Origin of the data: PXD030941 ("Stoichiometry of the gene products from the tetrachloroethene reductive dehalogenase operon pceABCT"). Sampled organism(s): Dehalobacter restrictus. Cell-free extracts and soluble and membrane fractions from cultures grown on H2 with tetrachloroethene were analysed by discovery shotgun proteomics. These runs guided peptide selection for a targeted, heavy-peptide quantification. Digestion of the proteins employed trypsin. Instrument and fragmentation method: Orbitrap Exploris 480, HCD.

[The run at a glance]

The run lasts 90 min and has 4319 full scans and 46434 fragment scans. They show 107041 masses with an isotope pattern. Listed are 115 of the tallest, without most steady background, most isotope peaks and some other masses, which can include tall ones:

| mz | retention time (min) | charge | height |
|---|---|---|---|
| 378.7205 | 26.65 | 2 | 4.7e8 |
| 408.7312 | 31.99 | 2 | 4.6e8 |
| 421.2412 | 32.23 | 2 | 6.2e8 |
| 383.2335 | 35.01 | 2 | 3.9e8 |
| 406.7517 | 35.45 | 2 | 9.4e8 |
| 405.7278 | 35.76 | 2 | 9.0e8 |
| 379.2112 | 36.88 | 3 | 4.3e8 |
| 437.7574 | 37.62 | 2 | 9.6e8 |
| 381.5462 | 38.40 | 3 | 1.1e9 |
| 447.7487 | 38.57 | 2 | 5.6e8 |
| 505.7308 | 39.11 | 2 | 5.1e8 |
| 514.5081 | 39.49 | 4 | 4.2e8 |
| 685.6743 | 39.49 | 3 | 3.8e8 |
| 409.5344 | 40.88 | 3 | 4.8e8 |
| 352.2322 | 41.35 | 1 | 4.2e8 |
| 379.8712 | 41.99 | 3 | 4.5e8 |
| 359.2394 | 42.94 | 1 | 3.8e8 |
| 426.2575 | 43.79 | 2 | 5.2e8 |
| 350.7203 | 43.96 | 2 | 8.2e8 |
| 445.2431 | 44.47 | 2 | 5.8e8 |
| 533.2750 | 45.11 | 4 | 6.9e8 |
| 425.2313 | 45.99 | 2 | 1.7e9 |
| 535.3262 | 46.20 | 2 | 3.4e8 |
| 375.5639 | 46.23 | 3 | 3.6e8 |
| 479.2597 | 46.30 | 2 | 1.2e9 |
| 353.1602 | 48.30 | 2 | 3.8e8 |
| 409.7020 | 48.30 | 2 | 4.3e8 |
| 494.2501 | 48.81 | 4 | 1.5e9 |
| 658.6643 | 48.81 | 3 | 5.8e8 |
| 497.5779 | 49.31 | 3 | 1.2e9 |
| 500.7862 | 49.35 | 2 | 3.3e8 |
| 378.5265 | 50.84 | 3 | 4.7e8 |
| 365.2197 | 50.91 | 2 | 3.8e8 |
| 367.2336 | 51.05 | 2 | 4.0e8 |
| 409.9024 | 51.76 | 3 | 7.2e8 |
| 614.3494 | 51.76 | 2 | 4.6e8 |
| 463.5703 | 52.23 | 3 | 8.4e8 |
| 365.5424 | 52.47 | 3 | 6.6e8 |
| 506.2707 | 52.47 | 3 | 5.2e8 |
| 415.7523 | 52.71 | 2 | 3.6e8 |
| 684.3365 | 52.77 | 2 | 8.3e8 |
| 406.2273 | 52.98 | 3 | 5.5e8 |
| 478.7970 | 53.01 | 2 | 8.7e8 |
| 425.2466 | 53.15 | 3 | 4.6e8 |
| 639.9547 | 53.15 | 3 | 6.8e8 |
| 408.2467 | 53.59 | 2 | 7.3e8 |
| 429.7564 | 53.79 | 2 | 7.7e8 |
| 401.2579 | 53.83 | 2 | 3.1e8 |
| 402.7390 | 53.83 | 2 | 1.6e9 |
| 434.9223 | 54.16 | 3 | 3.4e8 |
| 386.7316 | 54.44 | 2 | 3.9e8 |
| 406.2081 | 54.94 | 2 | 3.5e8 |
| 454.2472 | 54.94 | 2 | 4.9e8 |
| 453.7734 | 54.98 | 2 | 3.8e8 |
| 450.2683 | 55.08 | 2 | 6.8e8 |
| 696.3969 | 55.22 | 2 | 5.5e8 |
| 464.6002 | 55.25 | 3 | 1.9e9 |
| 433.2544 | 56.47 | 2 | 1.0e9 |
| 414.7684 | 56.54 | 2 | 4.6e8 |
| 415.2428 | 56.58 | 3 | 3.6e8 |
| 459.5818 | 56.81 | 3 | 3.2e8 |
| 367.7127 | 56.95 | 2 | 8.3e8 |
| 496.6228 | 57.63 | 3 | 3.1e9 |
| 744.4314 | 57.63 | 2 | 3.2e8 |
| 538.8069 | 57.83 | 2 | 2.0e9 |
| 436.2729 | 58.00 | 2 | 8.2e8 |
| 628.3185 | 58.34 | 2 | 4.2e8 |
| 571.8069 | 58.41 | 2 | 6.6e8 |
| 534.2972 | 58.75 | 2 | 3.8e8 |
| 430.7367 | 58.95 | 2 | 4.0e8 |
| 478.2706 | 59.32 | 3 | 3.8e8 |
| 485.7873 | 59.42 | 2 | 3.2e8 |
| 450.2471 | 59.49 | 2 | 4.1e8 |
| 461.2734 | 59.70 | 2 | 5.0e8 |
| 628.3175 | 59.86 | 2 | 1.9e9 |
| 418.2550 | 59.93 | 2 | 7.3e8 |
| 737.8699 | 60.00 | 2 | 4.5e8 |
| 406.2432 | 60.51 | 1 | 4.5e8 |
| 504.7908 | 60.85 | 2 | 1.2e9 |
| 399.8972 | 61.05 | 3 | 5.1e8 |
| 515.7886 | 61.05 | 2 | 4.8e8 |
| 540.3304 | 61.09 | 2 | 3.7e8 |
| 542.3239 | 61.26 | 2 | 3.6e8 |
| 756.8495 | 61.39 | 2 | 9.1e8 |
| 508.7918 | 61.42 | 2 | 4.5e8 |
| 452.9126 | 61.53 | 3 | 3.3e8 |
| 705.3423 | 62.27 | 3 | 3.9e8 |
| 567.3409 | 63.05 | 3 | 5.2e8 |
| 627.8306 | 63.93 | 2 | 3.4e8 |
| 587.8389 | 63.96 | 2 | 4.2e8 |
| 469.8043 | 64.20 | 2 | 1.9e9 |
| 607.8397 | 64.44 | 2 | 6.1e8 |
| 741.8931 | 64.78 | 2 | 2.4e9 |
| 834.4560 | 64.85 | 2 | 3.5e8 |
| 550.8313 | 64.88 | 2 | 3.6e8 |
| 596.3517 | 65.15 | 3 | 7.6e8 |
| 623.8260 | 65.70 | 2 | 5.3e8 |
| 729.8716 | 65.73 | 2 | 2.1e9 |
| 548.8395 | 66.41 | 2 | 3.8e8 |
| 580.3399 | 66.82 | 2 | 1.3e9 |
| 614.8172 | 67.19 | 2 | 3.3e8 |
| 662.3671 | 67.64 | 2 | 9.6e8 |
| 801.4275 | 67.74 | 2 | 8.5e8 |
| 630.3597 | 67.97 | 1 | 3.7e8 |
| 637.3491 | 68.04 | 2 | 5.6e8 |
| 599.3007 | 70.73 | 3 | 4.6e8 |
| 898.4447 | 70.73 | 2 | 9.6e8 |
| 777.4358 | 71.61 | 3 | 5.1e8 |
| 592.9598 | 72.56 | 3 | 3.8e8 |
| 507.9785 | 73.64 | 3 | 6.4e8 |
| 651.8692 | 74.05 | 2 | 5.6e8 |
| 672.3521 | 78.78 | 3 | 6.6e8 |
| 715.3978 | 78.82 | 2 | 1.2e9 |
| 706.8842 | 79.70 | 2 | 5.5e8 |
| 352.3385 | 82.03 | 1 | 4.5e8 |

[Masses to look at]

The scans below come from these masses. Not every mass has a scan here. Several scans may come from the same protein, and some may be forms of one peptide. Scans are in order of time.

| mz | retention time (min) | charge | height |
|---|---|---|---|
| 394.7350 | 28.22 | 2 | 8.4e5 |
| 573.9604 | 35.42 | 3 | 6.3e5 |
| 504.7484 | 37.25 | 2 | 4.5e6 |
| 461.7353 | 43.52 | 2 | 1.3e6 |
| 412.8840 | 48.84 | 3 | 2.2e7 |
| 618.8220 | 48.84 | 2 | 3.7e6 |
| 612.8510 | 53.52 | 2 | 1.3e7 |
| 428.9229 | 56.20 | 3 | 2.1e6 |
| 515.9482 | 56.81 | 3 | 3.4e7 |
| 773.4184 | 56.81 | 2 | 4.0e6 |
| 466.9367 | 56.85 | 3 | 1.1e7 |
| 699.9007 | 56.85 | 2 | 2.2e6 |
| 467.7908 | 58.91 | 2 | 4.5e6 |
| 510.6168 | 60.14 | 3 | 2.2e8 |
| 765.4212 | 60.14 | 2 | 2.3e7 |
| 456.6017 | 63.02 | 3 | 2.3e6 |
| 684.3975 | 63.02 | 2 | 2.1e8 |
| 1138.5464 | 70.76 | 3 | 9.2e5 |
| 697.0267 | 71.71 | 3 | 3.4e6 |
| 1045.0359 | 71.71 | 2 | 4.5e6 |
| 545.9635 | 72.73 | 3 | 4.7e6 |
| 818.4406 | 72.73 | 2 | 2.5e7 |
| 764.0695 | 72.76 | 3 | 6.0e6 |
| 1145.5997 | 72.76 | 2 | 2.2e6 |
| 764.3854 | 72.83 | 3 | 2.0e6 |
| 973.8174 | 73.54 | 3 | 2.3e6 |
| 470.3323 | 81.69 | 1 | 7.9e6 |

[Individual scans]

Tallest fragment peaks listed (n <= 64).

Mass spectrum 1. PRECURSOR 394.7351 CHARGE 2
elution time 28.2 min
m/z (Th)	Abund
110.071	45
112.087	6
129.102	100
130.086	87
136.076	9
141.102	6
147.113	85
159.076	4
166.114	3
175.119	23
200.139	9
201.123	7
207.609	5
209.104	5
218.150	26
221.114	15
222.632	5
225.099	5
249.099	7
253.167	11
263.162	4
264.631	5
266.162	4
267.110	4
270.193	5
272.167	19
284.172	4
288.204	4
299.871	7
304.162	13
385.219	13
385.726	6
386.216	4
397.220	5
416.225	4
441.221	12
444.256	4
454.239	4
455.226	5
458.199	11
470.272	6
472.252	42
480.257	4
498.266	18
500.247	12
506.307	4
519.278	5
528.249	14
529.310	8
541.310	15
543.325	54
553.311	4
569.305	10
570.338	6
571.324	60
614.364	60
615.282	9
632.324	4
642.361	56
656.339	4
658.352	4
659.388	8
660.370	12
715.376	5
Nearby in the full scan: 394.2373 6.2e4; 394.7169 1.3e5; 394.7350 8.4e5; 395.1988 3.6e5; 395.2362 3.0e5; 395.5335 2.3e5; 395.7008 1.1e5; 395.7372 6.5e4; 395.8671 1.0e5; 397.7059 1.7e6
Fragment annotation:
y1 +K	147.113
y2 +A	218.150
y5 +DSV	519.278
b2 +IR	270.193
b3 +D	385.219
b4 +S	472.252
b5 +V	571.324
b6 +A	642.361
y1-H2O	129.102
y1-NH3	130.086
y2-H2O	200.139
y2-NH3	201.123
y6-NH3	658.352
b2-NH3	253.167
b4-H2O	454.239
b4-NH3	455.226
b5-H2O	553.311
a4	444.256
a5	543.325
a6	614.364
p-H2O 2+	385.726
imm. R-NH3	112.087
Best hit: IRDSVAK
Est. probability: 0.98

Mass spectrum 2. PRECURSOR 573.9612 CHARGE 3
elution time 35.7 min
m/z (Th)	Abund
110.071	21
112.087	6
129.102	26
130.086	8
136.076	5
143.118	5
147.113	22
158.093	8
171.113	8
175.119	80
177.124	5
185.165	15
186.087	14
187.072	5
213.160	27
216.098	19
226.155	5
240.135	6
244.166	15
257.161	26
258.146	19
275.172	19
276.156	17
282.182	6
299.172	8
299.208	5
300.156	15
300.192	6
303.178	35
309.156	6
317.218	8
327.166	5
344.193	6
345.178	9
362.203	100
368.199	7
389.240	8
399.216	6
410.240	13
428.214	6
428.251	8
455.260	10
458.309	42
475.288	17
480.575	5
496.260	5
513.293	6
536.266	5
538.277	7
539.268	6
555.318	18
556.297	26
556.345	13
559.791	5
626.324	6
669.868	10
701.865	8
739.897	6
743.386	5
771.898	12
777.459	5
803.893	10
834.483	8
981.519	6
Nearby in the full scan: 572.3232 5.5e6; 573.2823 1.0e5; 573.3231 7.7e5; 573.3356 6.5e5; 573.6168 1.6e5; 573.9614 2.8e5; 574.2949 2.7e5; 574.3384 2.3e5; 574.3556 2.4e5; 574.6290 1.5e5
Fragment annotation: no ion series assigned
Best hit: none found

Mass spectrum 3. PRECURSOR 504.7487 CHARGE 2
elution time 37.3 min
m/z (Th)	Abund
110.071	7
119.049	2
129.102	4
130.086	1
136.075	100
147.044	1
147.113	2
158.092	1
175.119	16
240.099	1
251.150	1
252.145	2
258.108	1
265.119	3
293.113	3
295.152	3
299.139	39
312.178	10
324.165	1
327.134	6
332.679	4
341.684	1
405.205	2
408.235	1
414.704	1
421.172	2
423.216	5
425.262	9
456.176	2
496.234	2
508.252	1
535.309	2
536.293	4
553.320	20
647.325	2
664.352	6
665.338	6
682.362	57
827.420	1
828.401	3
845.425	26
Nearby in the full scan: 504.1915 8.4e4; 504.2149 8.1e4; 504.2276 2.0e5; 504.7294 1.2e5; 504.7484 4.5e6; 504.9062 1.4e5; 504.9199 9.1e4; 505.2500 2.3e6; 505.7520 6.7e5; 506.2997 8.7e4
Fragment annotation:
y1 +R	175.119
y2 +H	312.178
y3 +L	425.262
y4 +Q	553.320
y5 +E	682.362
y5 2+	341.684
y6 +Y	845.425
y6 2+	423.216
b2 +YY	327.134
b3 +E	456.176
y1-NH3	158.092
y2-NH3	295.152
y3-NH3	408.235
y4-H2O	535.309
y4-NH3	536.293
y5-H2O	664.352
y5-NH3	665.338
y5-H2O 2+	332.679
y6-H2O	827.420
y6-NH3	828.401
y6-NH3 2+	414.704
a2	299.139
p-NH3 2+	496.234
int EQ-H2O	240.099
int LH	251.150
int EQ	258.108
int YE-CO	265.119
int YE	293.113
int YEQ	421.172
int EQLH	508.252
imm. H	110.071
imm. Y	136.075
Best hit: YYEQLHR
Est. probability: 0.99

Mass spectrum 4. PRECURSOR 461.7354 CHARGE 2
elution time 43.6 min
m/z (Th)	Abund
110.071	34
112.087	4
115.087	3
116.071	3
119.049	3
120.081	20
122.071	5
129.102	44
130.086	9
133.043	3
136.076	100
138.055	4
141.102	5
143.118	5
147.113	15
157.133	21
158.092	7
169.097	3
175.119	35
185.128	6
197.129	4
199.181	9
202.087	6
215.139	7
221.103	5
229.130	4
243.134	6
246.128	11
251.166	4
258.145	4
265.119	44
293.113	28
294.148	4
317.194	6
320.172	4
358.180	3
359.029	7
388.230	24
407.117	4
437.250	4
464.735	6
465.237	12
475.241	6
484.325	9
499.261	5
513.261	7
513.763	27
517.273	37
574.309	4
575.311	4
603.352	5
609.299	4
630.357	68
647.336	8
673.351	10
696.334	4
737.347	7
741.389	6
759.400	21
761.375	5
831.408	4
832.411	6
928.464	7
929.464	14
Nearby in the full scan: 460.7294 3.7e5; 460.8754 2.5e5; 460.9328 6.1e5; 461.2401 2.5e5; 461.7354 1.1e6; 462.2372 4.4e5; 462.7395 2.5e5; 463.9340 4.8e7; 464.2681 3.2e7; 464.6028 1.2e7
Fragment annotation:
y1 +R	175.119
y3 +AA	317.194
y4 +A	388.230
y5 +E	517.273
y6 +I	630.357
y7 +E	759.400
b2 +YE	293.113
y1-NH3	158.092
y2-NH3	229.130
y5-H2O	499.261
y7-H2O	741.389
a2	265.119
int EI-CO	215.139
int EI	243.134
imm. R-NH3	112.087
imm. Y	136.076
Best hit: YEIEAAAR
Est. probability: 0.99
Probable co-eluting peptide: IIKPPAGEVYHR, 3+, precursor 460.60. Ions: y3 475.241, y4 574.309, y7 831.408, y8 928.464

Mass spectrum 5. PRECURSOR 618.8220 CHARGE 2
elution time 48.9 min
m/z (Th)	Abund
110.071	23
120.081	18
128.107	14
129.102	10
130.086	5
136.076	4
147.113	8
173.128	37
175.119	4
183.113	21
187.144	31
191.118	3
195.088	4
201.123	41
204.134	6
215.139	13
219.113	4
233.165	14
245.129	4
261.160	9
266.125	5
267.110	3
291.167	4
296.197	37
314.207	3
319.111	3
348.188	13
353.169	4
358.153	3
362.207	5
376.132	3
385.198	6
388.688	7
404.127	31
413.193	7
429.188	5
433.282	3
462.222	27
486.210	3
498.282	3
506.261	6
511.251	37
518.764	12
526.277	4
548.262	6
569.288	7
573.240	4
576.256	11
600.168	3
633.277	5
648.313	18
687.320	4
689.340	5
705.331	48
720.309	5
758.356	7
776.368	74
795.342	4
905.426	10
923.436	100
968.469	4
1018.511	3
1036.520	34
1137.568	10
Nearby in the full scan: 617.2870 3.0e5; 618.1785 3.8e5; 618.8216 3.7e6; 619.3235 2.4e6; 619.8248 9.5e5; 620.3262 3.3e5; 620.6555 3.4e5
Fragment annotation:
y1 +K	147.113
y2 +G	204.134
y3 +S	291.167
y4 +G	348.188
y5 +Y	511.251
y6 +H	648.313
y7 +G	705.331
y7 2+	353.169
y8 +A	776.368
y8 2+	388.688
y9 +F	923.436
y9 2+	462.222
y10 +I	1036.520
y10 2+	518.764
y11 +T	1137.568
y11 2+	569.288
b2 +VT	201.123
b3 +I	314.207
y1-H2O	129.102
y1-NH3	130.086
y7-H2O	687.320
y8-H2O	758.356
y9-H2O	905.426
y10-H2O	1018.511
b2-H2O	183.113
b3-H2O	296.197
a2	173.128
int TI-CO	187.144
int FA-CO	191.118
int GH	195.088
int TI	215.139
int FA	219.113
int IF-CO	233.165
int IF	261.160
int AGH	266.125
int GHY	358.153
int TIF	362.207
int FAGH	413.193
int AGHY	429.188
imm. H	110.071
imm. F	120.081
imm. Y	136.076
Best hit: VTIFAGHYGSGK
Est. probability: 0.99

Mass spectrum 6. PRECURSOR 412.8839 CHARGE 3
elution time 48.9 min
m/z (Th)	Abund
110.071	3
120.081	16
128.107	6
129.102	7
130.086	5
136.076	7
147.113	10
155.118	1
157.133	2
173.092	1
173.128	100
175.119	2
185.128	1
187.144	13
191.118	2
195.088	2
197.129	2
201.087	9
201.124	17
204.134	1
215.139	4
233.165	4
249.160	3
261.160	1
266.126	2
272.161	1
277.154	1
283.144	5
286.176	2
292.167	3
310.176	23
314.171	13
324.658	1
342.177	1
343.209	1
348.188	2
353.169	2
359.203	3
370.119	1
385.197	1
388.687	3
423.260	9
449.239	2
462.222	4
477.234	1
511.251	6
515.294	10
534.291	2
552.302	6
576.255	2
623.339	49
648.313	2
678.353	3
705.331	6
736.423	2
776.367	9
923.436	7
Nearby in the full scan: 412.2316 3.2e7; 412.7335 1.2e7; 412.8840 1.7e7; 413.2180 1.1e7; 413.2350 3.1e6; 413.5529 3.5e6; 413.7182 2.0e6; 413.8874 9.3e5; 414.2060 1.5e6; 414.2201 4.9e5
Same neutral mass as scan 5, at another charge and at about the same time. The peaks in common include scan 5's y5, y6, y7, y7 2+, y8, y8 2+, y9 and y9 2+.
Fragment annotation:
y1 +K	147.113
y2 +G	204.134
y4 +GS	348.188
y5 +Y	511.251
y6 +H	648.313
y6 2+	324.658
y7 +G	705.331
y7 2+	353.169
y8 +A	776.367
y8 2+	388.687
y9 +F	923.436
y9 2+	462.222
b2 +VT	201.124
y1-H2O	129.102
y1-NH3	130.086
a2	173.128
int TI-CO	187.144
int GH	195.088
int TI-H2O	197.129
int TI	215.139
int IF-CO	233.165
int IF	261.160
int AGH	266.126
imm. H	110.071
imm. F	120.081
imm. Y	136.076
Best hit: VTIFAGHYGSGK
Est. probability: 0.99

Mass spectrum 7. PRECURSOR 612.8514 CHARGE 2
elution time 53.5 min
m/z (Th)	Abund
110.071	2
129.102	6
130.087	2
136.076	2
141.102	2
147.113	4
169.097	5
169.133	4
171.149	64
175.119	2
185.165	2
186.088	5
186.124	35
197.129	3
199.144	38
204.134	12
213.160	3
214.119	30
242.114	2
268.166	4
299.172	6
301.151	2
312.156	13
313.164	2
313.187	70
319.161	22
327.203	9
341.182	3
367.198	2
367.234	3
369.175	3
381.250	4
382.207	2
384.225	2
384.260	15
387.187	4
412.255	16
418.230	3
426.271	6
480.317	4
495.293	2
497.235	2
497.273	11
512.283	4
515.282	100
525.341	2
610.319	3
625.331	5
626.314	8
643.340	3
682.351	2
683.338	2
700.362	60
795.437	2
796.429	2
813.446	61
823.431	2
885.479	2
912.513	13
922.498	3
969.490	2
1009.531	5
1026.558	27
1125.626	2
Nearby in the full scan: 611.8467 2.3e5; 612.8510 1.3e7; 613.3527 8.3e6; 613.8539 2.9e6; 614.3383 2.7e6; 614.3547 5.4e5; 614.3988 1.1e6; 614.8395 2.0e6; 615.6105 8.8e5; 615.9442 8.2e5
Fragment annotation:
y1 +K	147.113
y2 +G	204.134
y3 +D	319.161
y4 +V	418.230
y5 +P	515.282
y6 +Q	643.340
y7 +G	700.362
y8 +L	813.446
y9 +V	912.513
y10 +N	1026.558
y11 +V	1125.626
b2 +VV	199.144
b3 +N	313.187
b4 +V	412.255
b5 +L	525.341
y1-H2O	129.102
y1-NH3	130.087
y2-H2O	186.124
y3-H2O	301.151
y5-H2O	497.273
y6-H2O	625.331
y6-NH3	626.314
y7-H2O	682.351
y7-NH3	683.338
y8-H2O	795.437
y10-NH3	1009.531
a2	171.149
a4	384.260
int PV-CO	169.133
int VL-CO	185.165
int GQ	186.088
int PV	197.129
int VL	213.160
int VN	214.119
int LGQ	299.172
int PVD	312.156
int NVL	327.203
int PVDG	369.175
int GQPV	382.207
int NVLG	384.225
int VNVL	426.271
Best hit: VVNVLGQPVDGK
Est. probability: 0.99

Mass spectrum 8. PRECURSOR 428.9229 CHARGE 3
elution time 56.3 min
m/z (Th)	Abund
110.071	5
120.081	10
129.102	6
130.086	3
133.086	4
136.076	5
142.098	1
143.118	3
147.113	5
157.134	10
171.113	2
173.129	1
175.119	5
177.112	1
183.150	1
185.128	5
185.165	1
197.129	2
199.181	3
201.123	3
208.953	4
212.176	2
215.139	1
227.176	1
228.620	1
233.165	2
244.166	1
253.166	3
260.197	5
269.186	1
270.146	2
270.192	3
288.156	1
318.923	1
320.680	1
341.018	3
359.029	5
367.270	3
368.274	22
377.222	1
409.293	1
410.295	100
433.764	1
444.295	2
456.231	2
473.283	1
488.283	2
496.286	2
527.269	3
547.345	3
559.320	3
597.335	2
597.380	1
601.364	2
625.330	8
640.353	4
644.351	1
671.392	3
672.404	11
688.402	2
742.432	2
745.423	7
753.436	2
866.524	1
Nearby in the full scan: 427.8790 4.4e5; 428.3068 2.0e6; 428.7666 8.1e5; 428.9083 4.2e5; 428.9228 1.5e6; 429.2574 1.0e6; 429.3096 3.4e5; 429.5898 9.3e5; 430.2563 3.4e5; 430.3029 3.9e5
Fragment annotation:
y1 +K	147.113
y2 +I	260.197
y5 +SSI	547.345
b2 +LR	270.192
b4 +PE	496.286
b5 +E	625.330
y1-H2O	129.102
y1-NH3	130.086
b2-NH3	253.166
b3-H2O 2+	175.119
a5	597.335
Best hit: LRPEEISSIIK
Est. probability: 0.90

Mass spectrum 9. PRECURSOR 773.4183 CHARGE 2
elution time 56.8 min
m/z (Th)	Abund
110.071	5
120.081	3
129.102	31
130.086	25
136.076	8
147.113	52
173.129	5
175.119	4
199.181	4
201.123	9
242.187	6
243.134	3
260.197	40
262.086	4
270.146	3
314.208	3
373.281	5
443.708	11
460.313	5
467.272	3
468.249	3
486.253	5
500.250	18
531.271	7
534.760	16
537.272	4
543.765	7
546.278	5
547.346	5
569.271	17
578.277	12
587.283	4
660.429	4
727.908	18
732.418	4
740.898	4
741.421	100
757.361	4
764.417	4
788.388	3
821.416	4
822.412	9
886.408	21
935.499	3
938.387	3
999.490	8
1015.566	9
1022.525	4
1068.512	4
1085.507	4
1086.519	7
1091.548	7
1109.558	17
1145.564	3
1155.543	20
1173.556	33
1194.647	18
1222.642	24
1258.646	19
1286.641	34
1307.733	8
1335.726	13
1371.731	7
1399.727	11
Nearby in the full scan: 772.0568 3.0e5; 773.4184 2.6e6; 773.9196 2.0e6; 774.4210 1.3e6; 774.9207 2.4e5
Against scan 8, the neutral mass is about 261.08 Da heavier. Shared peaks include that scan's y1, y2 and y5. Moved by the same mass: that scan's b2 to 531.271 (b4 here), b4 to 757.361 (b6 here), b5 to 886.408 (b7 here).
Fragment annotation:
y1 +K	147.113
y2 +I	260.197
y3 +I	373.281
y4 +S	460.313
y5 +S	547.346
y6 +I	660.429
y9 +PEE	1015.566
b2 +M[+15.9949]N	262.086
b4 +LR	531.271
b6 +PE	757.361
b7 +E	886.408
b7 2+	443.708
b8 +I	999.490
b8 2+	500.250
b9 +S	1086.519
b9 2+	543.765
b10 +S	1173.556
b10 2+	587.283
b11 +I	1286.641
b12 +I	1399.727
y1-H2O	129.102
y1-NH3	130.086
y2-H2O	242.187
b4-CH4SO	467.272
b7-CH4SO	822.412
b8-CH4SO	935.499
b9-CH4SO	1022.525
b9-H2O	1068.512
b9-H2O 2+	534.760
b10-CH4SO	1109.558
b10-H2O	1155.543
b10-H2O 2+	578.277
b11-CH4SO	1222.642
b12-CH4SO	1335.726
a10	1145.564
a11	1258.646
a12	1371.731
p-CH4SO 2+	741.421
p-H2O 2+	764.417
int IS-CO	173.129
int IS	201.123
int EI	243.134
int SII	314.208
Best hit: M[+15.9949]NLRPEEISSIIK
Est. probability: 0.99

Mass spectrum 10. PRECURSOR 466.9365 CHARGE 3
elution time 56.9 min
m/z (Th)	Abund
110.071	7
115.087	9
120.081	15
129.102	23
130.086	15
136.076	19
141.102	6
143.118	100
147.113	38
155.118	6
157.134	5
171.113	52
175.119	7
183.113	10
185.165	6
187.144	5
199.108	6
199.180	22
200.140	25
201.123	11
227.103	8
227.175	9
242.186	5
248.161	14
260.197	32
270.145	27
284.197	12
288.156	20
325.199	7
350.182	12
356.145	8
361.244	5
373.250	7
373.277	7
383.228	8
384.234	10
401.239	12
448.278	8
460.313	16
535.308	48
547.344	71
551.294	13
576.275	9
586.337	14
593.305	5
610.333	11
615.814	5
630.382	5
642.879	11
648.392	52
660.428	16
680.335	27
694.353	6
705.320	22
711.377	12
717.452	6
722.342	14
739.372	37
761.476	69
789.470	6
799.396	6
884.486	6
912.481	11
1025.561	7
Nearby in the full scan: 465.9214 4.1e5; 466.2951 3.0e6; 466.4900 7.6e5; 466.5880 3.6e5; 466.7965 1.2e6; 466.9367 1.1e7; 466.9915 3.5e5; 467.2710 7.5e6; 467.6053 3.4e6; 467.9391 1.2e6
Against scan 8, the neutral mass is about 114.04 Da heavier. Shared peaks include scan 8's y1, y2 and y5. Moved by the same mass: that scan's b2 to 384.234 (b3 here), b4 to 610.333 (b5 here), b5 to 739.372 (b6 here).
Fragment annotation:
y1 +K	147.113
y2 +I	260.197
y3 +I	373.277
y3 2+	187.144
y4 +S	460.313
y5 +S	547.344
y6 +I	660.428
y7 +E	789.470
y10 2+ +RPE	586.337
y11 2+ +L	642.879
b3 +NLR	384.234
b5 +PE	610.333
b6 +E	739.372
y1-H2O	129.102
y1-NH3	130.086
y2-H2O	242.186
b5-NH3	593.305
b6-NH3	722.342
a2	200.140
a6	711.377
int ISS-H2O	270.145
int ISS	288.156
int PEE	356.145
int ISSI	401.239
Best hit: NLRPEEISSIIK
Est. probability: 0.99

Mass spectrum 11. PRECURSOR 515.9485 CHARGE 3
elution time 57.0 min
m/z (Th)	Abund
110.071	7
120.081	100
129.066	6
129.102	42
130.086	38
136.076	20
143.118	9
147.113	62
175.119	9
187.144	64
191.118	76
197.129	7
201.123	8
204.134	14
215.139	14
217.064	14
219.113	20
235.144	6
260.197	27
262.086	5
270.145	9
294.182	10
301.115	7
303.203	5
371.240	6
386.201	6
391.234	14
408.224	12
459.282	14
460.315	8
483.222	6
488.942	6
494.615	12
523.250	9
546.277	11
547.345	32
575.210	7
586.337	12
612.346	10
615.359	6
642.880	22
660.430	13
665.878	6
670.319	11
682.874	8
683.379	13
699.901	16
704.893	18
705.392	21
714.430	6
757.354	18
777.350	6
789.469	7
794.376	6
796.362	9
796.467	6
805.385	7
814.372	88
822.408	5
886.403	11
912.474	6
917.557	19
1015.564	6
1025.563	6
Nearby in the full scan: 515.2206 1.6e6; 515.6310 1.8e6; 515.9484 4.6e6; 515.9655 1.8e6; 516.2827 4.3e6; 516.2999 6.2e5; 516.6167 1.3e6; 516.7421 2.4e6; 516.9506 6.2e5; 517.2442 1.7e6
The same neutral mass as scan 9, at another charge and at about the same time. The peaks in common include scan 9's b2, b7, y1, y2, y4, y5, y6 and y9.
Fragment annotation:
y1 +K	147.113
y2 +I	260.197
y3 2+ +I	187.144
y4 +S	460.315
y5 +S	547.345
y6 +I	660.430
y7 +E	789.469
y9 +PE	1015.564
y10 2+ +R	586.337
y11 2+ +L	642.880
y12 2+ +N	699.901
b2 +M[+15.9949]N	262.086
b7	886.403
y1-H2O	129.102
y1-NH3	130.086
b7-CH4SO	822.408
p-CH4SO 3+	494.615
Best hit: M[+15.9949]NLRPEEISSIIK
Est. probability: 0.99

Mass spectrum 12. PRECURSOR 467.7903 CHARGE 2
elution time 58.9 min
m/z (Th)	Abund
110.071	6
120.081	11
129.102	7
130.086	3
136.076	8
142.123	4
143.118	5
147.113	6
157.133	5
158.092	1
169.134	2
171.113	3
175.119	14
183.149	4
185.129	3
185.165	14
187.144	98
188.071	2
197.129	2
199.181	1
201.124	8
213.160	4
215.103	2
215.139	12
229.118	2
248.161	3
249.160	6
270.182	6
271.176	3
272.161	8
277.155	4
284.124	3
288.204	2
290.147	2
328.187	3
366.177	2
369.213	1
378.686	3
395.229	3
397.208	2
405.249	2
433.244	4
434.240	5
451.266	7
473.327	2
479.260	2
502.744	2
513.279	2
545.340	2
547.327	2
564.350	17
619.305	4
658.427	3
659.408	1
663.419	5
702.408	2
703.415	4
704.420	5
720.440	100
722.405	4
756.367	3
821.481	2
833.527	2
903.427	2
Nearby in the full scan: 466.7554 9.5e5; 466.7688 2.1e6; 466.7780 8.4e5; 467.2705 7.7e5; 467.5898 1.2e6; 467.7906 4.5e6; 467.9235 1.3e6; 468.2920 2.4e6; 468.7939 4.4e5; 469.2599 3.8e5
Fragment annotation:
y1 +R	175.119
y2 +I	288.204
y3 +Y	451.266
y4 +I	564.350
y5 +V	663.419
y6 +G	720.440
y7 +I	833.527
b2 +TI	215.139
b3 +G	272.161
y1-NH3	158.092
y2-NH3	271.176
y3-NH3	434.240
y4-NH3	547.327
y6-NH3	703.415
b2-H2O	197.129
a2	187.144
int IG-CO	143.118
int IG	171.113
int VI-CO	185.165
int VI	213.160
int IY-CO	249.160
int IGV	270.182
int IY	277.155
int GVIY	433.244
imm. Y	136.076
Best hit: TIGVIYIR
Est. probability: 0.99

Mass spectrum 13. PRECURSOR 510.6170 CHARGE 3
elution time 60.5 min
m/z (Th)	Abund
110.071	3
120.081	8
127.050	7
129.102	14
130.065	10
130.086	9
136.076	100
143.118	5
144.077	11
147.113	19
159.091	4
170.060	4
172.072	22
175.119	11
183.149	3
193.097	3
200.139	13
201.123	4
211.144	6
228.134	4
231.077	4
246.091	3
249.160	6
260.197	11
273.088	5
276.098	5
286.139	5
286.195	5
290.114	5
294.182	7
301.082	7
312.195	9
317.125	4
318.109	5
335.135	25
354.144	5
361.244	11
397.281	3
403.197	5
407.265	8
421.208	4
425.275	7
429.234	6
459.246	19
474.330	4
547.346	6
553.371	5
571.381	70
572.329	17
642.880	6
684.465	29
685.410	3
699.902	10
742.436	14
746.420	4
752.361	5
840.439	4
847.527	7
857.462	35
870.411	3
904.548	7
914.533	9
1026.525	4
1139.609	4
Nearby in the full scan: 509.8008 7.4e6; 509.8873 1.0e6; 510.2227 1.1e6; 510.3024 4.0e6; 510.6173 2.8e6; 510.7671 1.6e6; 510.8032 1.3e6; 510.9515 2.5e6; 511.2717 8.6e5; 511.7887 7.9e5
Against scan 9, the neutral mass is about 15.99 Da lighter. Recurring here: scan 9's y1, y2 and y5. Moved by the same mass: scan 9's b2 to 246.091, b7 to 870.411.
Fragment annotation:
y1 +K	147.113
y2 +I	260.197
y5 +SSI	547.346
y11 2+	642.880
y12 2+ +N	699.902
b2 +MN	246.091
b7	870.411
y1-H2O	129.102
y1-NH3	130.086
Best hit: MNLRPEEISSIIK
Est. probability: 0.90

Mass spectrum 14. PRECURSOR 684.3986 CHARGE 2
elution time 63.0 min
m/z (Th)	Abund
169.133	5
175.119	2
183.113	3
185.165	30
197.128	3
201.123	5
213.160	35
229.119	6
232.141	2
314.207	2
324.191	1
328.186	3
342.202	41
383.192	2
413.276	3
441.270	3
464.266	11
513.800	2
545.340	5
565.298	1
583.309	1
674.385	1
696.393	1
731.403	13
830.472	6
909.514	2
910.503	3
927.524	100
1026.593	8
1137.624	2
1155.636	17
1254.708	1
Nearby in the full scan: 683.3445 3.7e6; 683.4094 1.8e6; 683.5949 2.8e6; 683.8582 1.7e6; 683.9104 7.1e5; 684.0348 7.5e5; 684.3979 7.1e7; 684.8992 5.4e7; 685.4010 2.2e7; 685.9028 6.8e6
Fragment annotation:
y1 +R	175.119
y2 +G	232.141
y5 +SLI	545.340
y6 +E	674.385
y7 +G	731.403
y8 +V	830.472
y9 +P	927.524
y9 2+	464.266
y10 +V	1026.593
y10 2+	513.800
y11 +E	1155.636
y12 +V	1254.708
b2 +IV	213.160
b3 +E	342.202
b4 +V	441.270
y9-H2O	909.514
y11-H2O	1137.624
b3-H2O	324.191
a2	185.165
a3	314.207
a4	413.276
int VP-CO	169.133
int SL-H2O	183.113
int VP	197.128
int SL	201.123
int VE	229.119
int VEV	328.186
int PVGE	383.192
int PVGESL	583.309
Best hit: IVEVPVGESLIGR
Est. probability: 0.99

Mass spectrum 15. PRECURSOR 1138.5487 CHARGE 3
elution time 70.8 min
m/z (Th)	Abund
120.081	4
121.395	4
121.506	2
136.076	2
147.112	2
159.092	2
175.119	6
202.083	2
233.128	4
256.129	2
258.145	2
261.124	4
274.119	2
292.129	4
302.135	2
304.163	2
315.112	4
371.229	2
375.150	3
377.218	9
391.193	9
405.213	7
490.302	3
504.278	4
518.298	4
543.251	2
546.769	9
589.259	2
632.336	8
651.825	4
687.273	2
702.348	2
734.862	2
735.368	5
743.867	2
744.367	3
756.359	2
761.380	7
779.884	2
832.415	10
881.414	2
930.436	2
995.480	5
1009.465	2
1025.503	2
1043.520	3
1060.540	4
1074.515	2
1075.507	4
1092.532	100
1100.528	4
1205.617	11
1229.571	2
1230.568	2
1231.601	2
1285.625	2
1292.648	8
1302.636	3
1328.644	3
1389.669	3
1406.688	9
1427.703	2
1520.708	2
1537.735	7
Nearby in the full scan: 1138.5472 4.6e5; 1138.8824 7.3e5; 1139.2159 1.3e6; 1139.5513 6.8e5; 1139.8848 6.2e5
Fragment annotation:
y1 +R	175.119
y2 +E	304.163
y3 +S	391.193
y4 +I	504.278
y6 +EQ	761.380
y7 +A	832.415
y8 +Y	995.480
y9 +P	1092.532
y9 2+	546.769
y10 +L	1205.617
y11 +S	1292.648
y12 +N	1406.688
y13 +M	1537.735
b3 +FSG	292.129
b4 +I	405.213
b5 +I	518.298
b6 +N	632.336
b10	1060.540
b12 +GN	1231.601
b13 +A	1302.636
y9-H2O	1074.515
y9-NH3	1075.507
y12-NH3	1389.669
y13-NH3	1520.708
b3-H2O	274.119
b9-NH3	930.436
b10-NH3	1043.520
b11-NH3	1100.528
b13-NH3	1285.625
a4	377.218
a5	490.302
int NS	202.083
int PY-CO	233.128
int SGI	258.145
int PY	261.124
int SDV	302.135
int SGII	371.229
int TASD	375.150
int PYAEQ	589.259
int PYAEQI	702.348
imm. F	120.081
imm. Y	136.076
Best hit: FSGIINNSNLGNATTASDVMNSLPYAEQISER
Est. probability: 0.99

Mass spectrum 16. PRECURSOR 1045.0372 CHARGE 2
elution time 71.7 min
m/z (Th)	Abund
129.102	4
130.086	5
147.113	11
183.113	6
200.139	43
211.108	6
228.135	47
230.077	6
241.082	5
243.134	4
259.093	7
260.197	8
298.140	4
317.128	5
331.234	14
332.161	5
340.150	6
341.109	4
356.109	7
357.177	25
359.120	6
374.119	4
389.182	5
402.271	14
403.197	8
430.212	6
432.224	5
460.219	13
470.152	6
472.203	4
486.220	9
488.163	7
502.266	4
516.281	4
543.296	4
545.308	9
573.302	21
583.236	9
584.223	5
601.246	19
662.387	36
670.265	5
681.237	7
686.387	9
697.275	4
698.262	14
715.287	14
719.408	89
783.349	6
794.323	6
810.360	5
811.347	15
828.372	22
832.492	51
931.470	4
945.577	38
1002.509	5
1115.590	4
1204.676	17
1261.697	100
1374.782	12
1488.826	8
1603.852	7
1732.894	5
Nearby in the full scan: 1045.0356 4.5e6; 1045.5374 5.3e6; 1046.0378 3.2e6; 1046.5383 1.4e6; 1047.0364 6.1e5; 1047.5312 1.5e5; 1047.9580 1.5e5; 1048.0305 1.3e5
Fragment annotation:
y1 +K	147.113
y2 +I	260.197
y3 +A	331.234
y4 +A	402.271
y6 +PY	662.387
y7 +G	719.408
y8 +L	832.492
y9 +I	945.577
y11 +C[+57.0215]V	1204.676
y12 +G	1261.697
y13 +I	1374.782
y14 +N	1488.826
y15 +D	1603.852
y16 +E	1732.894
y17 2+ +E	931.470
b2 +NL	228.135
b3 +E	357.177
b4 +E	486.220
b5 +D	601.246
b6 +N	715.287
b7 +I	828.372
y1-H2O	129.102
y1-NH3	130.086
b2-NH3	211.108
b3-NH3	340.150
b5-H2O	583.236
b5-NH3	584.223
b6-H2O	697.275
b6-NH3	698.262
b7-H2O	810.360
b7-NH3	811.347
a2	200.139
int DN	230.077
int EE-H2O	241.082
int LE	243.134
int EE	259.093
int GC[+57.0215]V	317.128
int PYA	332.161
int EDN-H2O	341.109
int EED-H2O	356.109
int EDN	359.120
int EED	374.119
int GPYA	389.182
int PYAA	403.197
int IGC[+57.0215]V	430.212
int EDNI	472.203
int EEDN	488.163
int PYAAI	516.281
Best hit: NLEEDNIGC[+57.0215]VILGPYAAIK
Est. probability: 0.99

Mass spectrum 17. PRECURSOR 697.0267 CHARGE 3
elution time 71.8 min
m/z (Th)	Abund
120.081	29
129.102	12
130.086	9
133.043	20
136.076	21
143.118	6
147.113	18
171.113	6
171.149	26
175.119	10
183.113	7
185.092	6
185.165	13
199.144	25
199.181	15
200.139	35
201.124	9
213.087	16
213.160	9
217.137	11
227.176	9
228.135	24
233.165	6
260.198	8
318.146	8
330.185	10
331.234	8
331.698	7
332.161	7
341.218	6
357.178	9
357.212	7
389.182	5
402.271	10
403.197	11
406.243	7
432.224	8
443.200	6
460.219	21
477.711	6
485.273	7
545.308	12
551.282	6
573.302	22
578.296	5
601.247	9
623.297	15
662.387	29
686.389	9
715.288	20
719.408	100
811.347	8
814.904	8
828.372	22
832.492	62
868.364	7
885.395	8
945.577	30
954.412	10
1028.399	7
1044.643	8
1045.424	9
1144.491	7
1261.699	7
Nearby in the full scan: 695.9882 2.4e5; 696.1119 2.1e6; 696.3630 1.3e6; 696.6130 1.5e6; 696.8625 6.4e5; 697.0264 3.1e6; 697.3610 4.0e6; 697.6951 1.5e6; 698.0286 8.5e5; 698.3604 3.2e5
The same neutral mass as scan 16, at another charge and at about the same time. Recurring here: that scan's y2, y3, y4, y6, y7, y8, y9 and y12.
Fragment annotation:
y1 +K	147.113
y2 +I	260.198
y3 +A	331.234
y4 +A	402.271
y6 +PY	662.387
y6 2+	331.698
y7 +G	719.408
y8 +L	832.492
y9 +I	945.577
y10 +V	1044.643
y12 +GC[+57.0215]	1261.699
b2 +NL	228.135
b3 +E	357.178
b5 +ED	601.247
b6 +N	715.288
b7 +I	828.372
b8 +G	885.395
b9 +C[+57.0215]	1045.424
b10 +V	1144.491
y1-H2O	129.102
y1-NH3	130.086
b7-NH3	811.347
b8-NH3	868.364
b9-NH3	1028.399
a2	200.139
int IG-CO	143.118
int IG	171.113
int VI-CO	185.165
int IL-CO	199.181
int VI	213.160
int IL	227.176
int GPY	318.146
int PYA	332.161
int GPYA	389.182
int PYAA	403.197
imm. C(cam)	133.043
imm. Y	136.076
Best hit: NLEEDNIGC[+57.0215]VILGPYAAIK
Est. probability: 0.99

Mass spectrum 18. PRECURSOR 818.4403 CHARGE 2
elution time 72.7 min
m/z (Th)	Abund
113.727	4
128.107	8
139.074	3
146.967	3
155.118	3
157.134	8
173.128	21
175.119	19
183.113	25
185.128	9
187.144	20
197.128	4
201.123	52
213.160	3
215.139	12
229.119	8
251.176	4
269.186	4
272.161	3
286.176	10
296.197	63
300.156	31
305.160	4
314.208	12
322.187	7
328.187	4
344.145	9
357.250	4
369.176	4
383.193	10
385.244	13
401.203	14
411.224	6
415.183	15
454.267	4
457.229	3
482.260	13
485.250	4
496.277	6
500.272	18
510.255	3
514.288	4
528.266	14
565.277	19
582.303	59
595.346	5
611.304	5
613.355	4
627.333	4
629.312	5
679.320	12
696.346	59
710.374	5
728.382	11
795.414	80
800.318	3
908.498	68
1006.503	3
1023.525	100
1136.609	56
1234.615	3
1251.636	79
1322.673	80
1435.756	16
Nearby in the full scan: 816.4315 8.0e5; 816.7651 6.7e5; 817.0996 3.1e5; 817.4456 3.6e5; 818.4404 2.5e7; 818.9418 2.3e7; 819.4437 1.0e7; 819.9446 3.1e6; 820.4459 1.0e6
Fragment annotation:
y1 +R	175.119
y2 +F	322.187
y3 +Y	485.250
y4 +P	582.303
y5 +N	696.346
y6 +V	795.414
y7 +I	908.498
y8 +D	1023.525
y9 +L	1136.609
y10 +D	1251.636
y11 +A	1322.673
y12 +I	1435.756
b2 +VT	201.123
b3 +I	314.208
b4 +A	385.244
b5 +D	500.272
b6 +L	613.355
b7 +D	728.382
y2-NH3	305.160
y4-NH3	565.277
y5-NH3	679.320
y8-NH3	1006.503
y10-NH3	1234.615
b2-H2O	183.113
b3-H2O	296.197
b5-H2O	482.260
b6-H2O	595.346
b7-H2O	710.374
a2	173.128
a4	357.250
int IA-CO	157.134
int IA	185.128
int TI-CO	187.144
int TI-H2O	197.128
int IV	213.160
int TI	215.139
int DL	229.119
int TIA	286.176
int IAD	300.156
int DIV	328.187
int DLD	344.145
int TIAD	401.203
int ADLD	415.183
int DLDI	457.229
Best hit: VTIADLDIVNPYFR
Est. probability: 0.99

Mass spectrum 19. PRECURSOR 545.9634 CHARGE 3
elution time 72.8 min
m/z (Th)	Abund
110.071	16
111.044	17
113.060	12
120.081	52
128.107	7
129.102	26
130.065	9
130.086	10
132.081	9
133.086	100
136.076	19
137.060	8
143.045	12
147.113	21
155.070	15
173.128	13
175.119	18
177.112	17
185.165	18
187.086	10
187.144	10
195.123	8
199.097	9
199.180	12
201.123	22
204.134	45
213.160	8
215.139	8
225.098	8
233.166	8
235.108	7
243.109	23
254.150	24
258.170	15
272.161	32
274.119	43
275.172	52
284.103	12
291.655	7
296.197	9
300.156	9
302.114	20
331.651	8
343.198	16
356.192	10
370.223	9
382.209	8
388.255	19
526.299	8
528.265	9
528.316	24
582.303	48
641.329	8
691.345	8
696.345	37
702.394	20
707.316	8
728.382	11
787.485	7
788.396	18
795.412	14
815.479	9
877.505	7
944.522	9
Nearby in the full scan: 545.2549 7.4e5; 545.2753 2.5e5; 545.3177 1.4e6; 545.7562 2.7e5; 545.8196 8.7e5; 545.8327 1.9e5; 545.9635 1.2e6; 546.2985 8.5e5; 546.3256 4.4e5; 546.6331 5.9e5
The same neutral mass as scan 18, in a different charge state and at about the same time. Recurring here: scan 18's b2, b7, y1, y4, y5 and y6.
Fragment annotation:
y1 +R	175.119
y4 +PYF	582.303
y4 2+	291.655
y5 +N	696.345
y6 +V	795.412
b2 +VT	201.123
b7	728.382
b3-H2O	296.197
a2	173.128
int IAD	300.156
imm. F	120.081
imm. Y	136.076
Best hit: VTIADLDIVNPYFR
Est. probability: 0.90

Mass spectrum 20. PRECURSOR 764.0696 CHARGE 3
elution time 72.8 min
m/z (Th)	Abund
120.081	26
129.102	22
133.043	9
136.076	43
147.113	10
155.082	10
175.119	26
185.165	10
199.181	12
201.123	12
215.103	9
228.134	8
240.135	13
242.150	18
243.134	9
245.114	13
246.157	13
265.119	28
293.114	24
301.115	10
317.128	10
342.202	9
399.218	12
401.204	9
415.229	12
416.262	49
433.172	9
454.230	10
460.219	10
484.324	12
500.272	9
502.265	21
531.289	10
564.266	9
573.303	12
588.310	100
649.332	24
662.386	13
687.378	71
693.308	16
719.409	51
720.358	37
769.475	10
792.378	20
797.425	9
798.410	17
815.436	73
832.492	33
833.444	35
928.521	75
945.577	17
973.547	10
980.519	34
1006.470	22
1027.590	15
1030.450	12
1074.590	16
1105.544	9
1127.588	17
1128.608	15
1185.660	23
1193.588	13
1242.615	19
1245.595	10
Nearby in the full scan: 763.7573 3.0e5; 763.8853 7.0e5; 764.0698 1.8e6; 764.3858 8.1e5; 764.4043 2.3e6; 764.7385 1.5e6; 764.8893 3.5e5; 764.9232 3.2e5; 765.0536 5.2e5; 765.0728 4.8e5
Fragment annotation:
y1 +R	175.119
y2 +A	246.157
y4 +GI	416.262
y5 +D	531.289
y6 +G	588.310
y7 +V	687.378
y8 +Q	815.436
y9 +I	928.521
y10 +V	1027.590
y12 +GT	1185.660
b2 +YE	293.114
b5 +SAL	564.266
b6 +E	693.308
b7 +V	792.378
b9 +VD	1006.470
b10 +V	1105.544
y8-H2O	797.425
y8-NH3	798.410
y8-H2O 2+	399.218
b4-H2O	433.172
b12-H2O	1245.595
a2	265.119
int TV	201.123
int VD	215.103
int QV	228.134
int IQ	242.150
int LE	243.134
int LEV	342.202
int ESAL	401.204
imm. Y	136.076
Best hit: YESALEVVDVGTVIQVGDGIAR
Est. probability: 0.99

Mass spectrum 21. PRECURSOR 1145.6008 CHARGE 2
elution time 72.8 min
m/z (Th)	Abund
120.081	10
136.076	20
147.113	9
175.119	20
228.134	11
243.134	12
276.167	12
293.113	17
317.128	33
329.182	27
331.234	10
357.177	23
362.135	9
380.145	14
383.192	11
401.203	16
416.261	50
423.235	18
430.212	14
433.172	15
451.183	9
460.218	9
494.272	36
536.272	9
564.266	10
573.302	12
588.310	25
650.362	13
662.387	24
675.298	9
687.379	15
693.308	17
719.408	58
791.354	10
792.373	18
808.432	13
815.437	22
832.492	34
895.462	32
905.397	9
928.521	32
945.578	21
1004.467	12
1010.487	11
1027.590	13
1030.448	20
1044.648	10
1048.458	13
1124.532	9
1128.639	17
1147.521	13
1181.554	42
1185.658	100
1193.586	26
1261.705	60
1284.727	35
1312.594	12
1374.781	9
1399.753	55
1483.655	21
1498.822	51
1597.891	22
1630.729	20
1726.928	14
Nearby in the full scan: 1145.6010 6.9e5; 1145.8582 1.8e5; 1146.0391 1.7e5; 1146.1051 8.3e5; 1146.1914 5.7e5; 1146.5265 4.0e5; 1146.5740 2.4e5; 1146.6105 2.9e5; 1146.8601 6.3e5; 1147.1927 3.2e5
Same neutral mass as scan 20, in a different charge state and at about the same time. Shared peaks include scan 20's y1, y4, y6, y7, y8, y9, y10 and y12.
Fragment annotation:
y1 +R	175.119
y4 +GIA	416.261
y6 +GD	588.310
y7 +V	687.379
y8 +Q	815.437
y9 +I	928.521
y10 +V	1027.590
y11 +T	1128.639
y12 +G	1185.658
y13 +V	1284.727
y14 +D	1399.753
y15 +V	1498.822
y16 +V	1597.891
y17 +E	1726.928
b2 +YE	293.113
b3 +S	380.145
b4 +A	451.183
b5 +L	564.266
b6 +E	693.308
b7 +V	792.373
b3-H2O	362.135
b4-H2O	433.172
b6-H2O	675.298
a5	536.272
int QV	228.134
int LE	243.134
int DGIA	357.177
int ESAL	401.203
imm. Y	136.076
Best hit: YESALEVVDVGTVIQVGDGIAR
Est. probability: 0.99

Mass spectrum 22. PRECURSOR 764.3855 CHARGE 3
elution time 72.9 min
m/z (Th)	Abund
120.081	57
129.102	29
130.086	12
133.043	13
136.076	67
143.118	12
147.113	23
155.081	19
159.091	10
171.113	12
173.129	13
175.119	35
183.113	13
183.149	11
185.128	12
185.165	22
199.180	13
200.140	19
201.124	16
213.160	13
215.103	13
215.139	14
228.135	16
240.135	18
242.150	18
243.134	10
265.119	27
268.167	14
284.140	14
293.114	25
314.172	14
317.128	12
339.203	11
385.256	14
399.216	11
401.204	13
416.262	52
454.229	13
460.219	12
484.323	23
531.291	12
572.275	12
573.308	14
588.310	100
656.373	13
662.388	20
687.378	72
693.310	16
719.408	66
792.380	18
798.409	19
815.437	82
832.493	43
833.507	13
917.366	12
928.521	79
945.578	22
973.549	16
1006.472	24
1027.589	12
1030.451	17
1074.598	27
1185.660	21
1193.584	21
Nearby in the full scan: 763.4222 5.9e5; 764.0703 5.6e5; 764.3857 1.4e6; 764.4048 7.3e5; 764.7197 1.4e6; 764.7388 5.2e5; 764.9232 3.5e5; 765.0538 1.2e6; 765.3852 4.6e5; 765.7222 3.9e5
Against scan 16, this peptide measures about 202.07 Da heavier. Shared peaks include scan 16's y1, y6, y7, y8 and y9. Moved by the same mass: scan 16's b6 to 917.366 (b8 here), b7 to 1030.451 (b9 here).
Fragment annotation:
y1 +K	147.113
y6	662.388
y7 +G	719.408
y8 +L	832.493
y9 +I	945.578
b3 +AMN	317.128
b8	917.366
b9 +I	1030.451
y1-H2O	129.102
y1-NH3	130.086
imm. C(cam)	133.043
imm. Y	136.076
Best hit: AMNLEEDNIGC[+57.0215]VILGPYAAIK
Est. probability: 0.90

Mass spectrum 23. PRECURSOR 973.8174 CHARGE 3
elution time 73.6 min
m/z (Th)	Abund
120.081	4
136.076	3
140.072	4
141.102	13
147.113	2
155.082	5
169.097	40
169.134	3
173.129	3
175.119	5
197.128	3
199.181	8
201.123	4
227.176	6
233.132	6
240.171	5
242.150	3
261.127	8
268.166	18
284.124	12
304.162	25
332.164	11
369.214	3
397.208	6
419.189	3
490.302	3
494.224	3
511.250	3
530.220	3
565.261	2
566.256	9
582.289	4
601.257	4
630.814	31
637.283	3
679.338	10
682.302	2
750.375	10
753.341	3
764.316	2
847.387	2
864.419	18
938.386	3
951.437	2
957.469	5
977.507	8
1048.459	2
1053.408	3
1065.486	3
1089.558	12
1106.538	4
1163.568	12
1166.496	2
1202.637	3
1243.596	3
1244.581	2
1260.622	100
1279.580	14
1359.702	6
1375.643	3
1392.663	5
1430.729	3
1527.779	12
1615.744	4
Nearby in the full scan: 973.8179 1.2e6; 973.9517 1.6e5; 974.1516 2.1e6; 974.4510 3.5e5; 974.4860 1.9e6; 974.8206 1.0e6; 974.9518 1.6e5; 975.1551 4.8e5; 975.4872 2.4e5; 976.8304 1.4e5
Fragment annotation:
y1 +R	175.119
y2 +E	304.162
y3 +D	419.189
y4 +F	566.256
y8	977.507
y10 +GE	1163.568
y10 2+	582.289
y11 +P	1260.622
y11 2+	630.814
y12 +V	1359.702
y13 +A	1430.729
y14 +P	1527.779
b2 +LI	227.176
b8	864.419
b9 +S	951.437
b10 +N	1065.486
b12 +VD	1279.580
b13 +I	1392.663
y11-NH3	1243.596
b8-NH3	847.387
b10-NH3	1048.459
b13-NH3	1375.643
a2	199.181
int PA-CO	141.102
int PG	155.082
int PA	169.097
int VP-CO	169.134
int IS-CO	173.129
int VP	197.128
int IS	201.123
int PAV	268.166
int PGE	284.124
int DIPA	397.208
int PGEIN	511.250
imm. F	120.081
imm. Y	136.076
Best hit: LISSDYANSNVDIPAVPGEINAIFDER
Est. probability: 0.99

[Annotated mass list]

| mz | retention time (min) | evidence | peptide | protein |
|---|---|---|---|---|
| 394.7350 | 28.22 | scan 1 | IRDSVAK | DegV family EDD domain-containing protein (A0A857DHP8) |
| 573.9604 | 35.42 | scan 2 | unassigned | - |
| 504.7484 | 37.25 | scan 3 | YYEQLHR | CobQ/CobB/MinD/ParA nucleotide binding domain-containing protein (A0A857DHH9) |
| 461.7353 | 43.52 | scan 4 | YEIEAAAR | CobQ/CobB/MinD/ParA nucleotide binding domain-containing protein (A0A857DHH9) |
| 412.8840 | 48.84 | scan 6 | VTIFAGHYGSGK | CobQ/CobB/MinD/ParA nucleotide binding domain-containing protein (A0A857DHH9) |
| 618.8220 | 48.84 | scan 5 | VTIFAGHYGSGK | CobQ/CobB/MinD/ParA nucleotide binding domain-containing protein (A0A857DHH9) |
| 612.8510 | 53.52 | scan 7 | VVNVLGQPVDGK | atpA |
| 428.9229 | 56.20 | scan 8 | LRPEEISSIIK | atpA |
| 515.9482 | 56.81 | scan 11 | M[+15.9949]NLRPEEISSIIK | atpA |
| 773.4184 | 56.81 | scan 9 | M[+15.9949]NLRPEEISSIIK | atpA |
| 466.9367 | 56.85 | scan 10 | NLRPEEISSIIK | atpA |
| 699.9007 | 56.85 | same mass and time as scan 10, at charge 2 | NLRPEEISSIIK | atpA |
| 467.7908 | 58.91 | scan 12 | TIGVIYIR | DegV family EDD domain-containing protein (A0A857DHP8) |
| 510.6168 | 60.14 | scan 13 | MNLRPEEISSIIK | atpA |
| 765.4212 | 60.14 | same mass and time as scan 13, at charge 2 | MNLRPEEISSIIK | atpA |
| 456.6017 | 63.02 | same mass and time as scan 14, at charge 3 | IVEVPVGESLIGR | atpA |
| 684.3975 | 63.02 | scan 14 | IVEVPVGESLIGR | atpA |
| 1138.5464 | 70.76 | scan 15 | FSGIINNSNLGNATTASDVMNSLPYAEQISER | CobQ/CobB/MinD/ParA nucleotide binding domain-containing protein (A0A857DHH9) |
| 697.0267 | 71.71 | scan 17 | NLEEDNIGC[+57.0215]VILGPYAAIK | atpA |
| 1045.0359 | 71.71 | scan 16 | NLEEDNIGC[+57.0215]VILGPYAAIK | atpA |
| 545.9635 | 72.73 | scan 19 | VTIADLDIVNPYFR | CobQ/CobB/MinD/ParA nucleotide binding domain-containing protein (A0A857DHH9) |
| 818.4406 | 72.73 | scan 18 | VTIADLDIVNPYFR | CobQ/CobB/MinD/ParA nucleotide binding domain-containing protein (A0A857DHH9) |
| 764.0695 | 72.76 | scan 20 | YESALEVVDVGTVIQVGDGIAR | atpA |
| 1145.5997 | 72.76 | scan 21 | YESALEVVDVGTVIQVGDGIAR | atpA |
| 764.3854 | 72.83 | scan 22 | AMNLEEDNIGC[+57.0215]VILGPYAAIK | atpA |
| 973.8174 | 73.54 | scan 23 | LISSDYANSNVDIPAVPGEINAIFDER | CobQ/CobB/MinD/ParA nucleotide binding domain-containing protein (A0A857DHH9) |
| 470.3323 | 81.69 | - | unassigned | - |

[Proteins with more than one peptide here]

- Scans 1 and 12: 2 peptides of DegV family EDD domain-containing protein (GQ588_09660, A0A857DHP8). These scans cover residues 148-154 and 273-280 of its 281 residues.
- Scans 3, 4, 5, 6, 15, 18, 19 and 23: 6 peptides of CobQ/CobB/MinD/ParA nucleotide binding domain-containing protein (GQ588_09215, A0A857DHH9). These scans cover residues 6-17, 35-48, 63-89, 110-116, 143-150 and 153-184 of its 221 residues.
- Scans 7, 8, 9, 10, 11, 13, 14, 16, 17, 20, 21 and 22: 8 peptides of ATP synthase subunit alpha (atpA, A0A857DK31). These scans cover residues 1-13, 19-40, 63-83 and 94-118 of its 500 residues.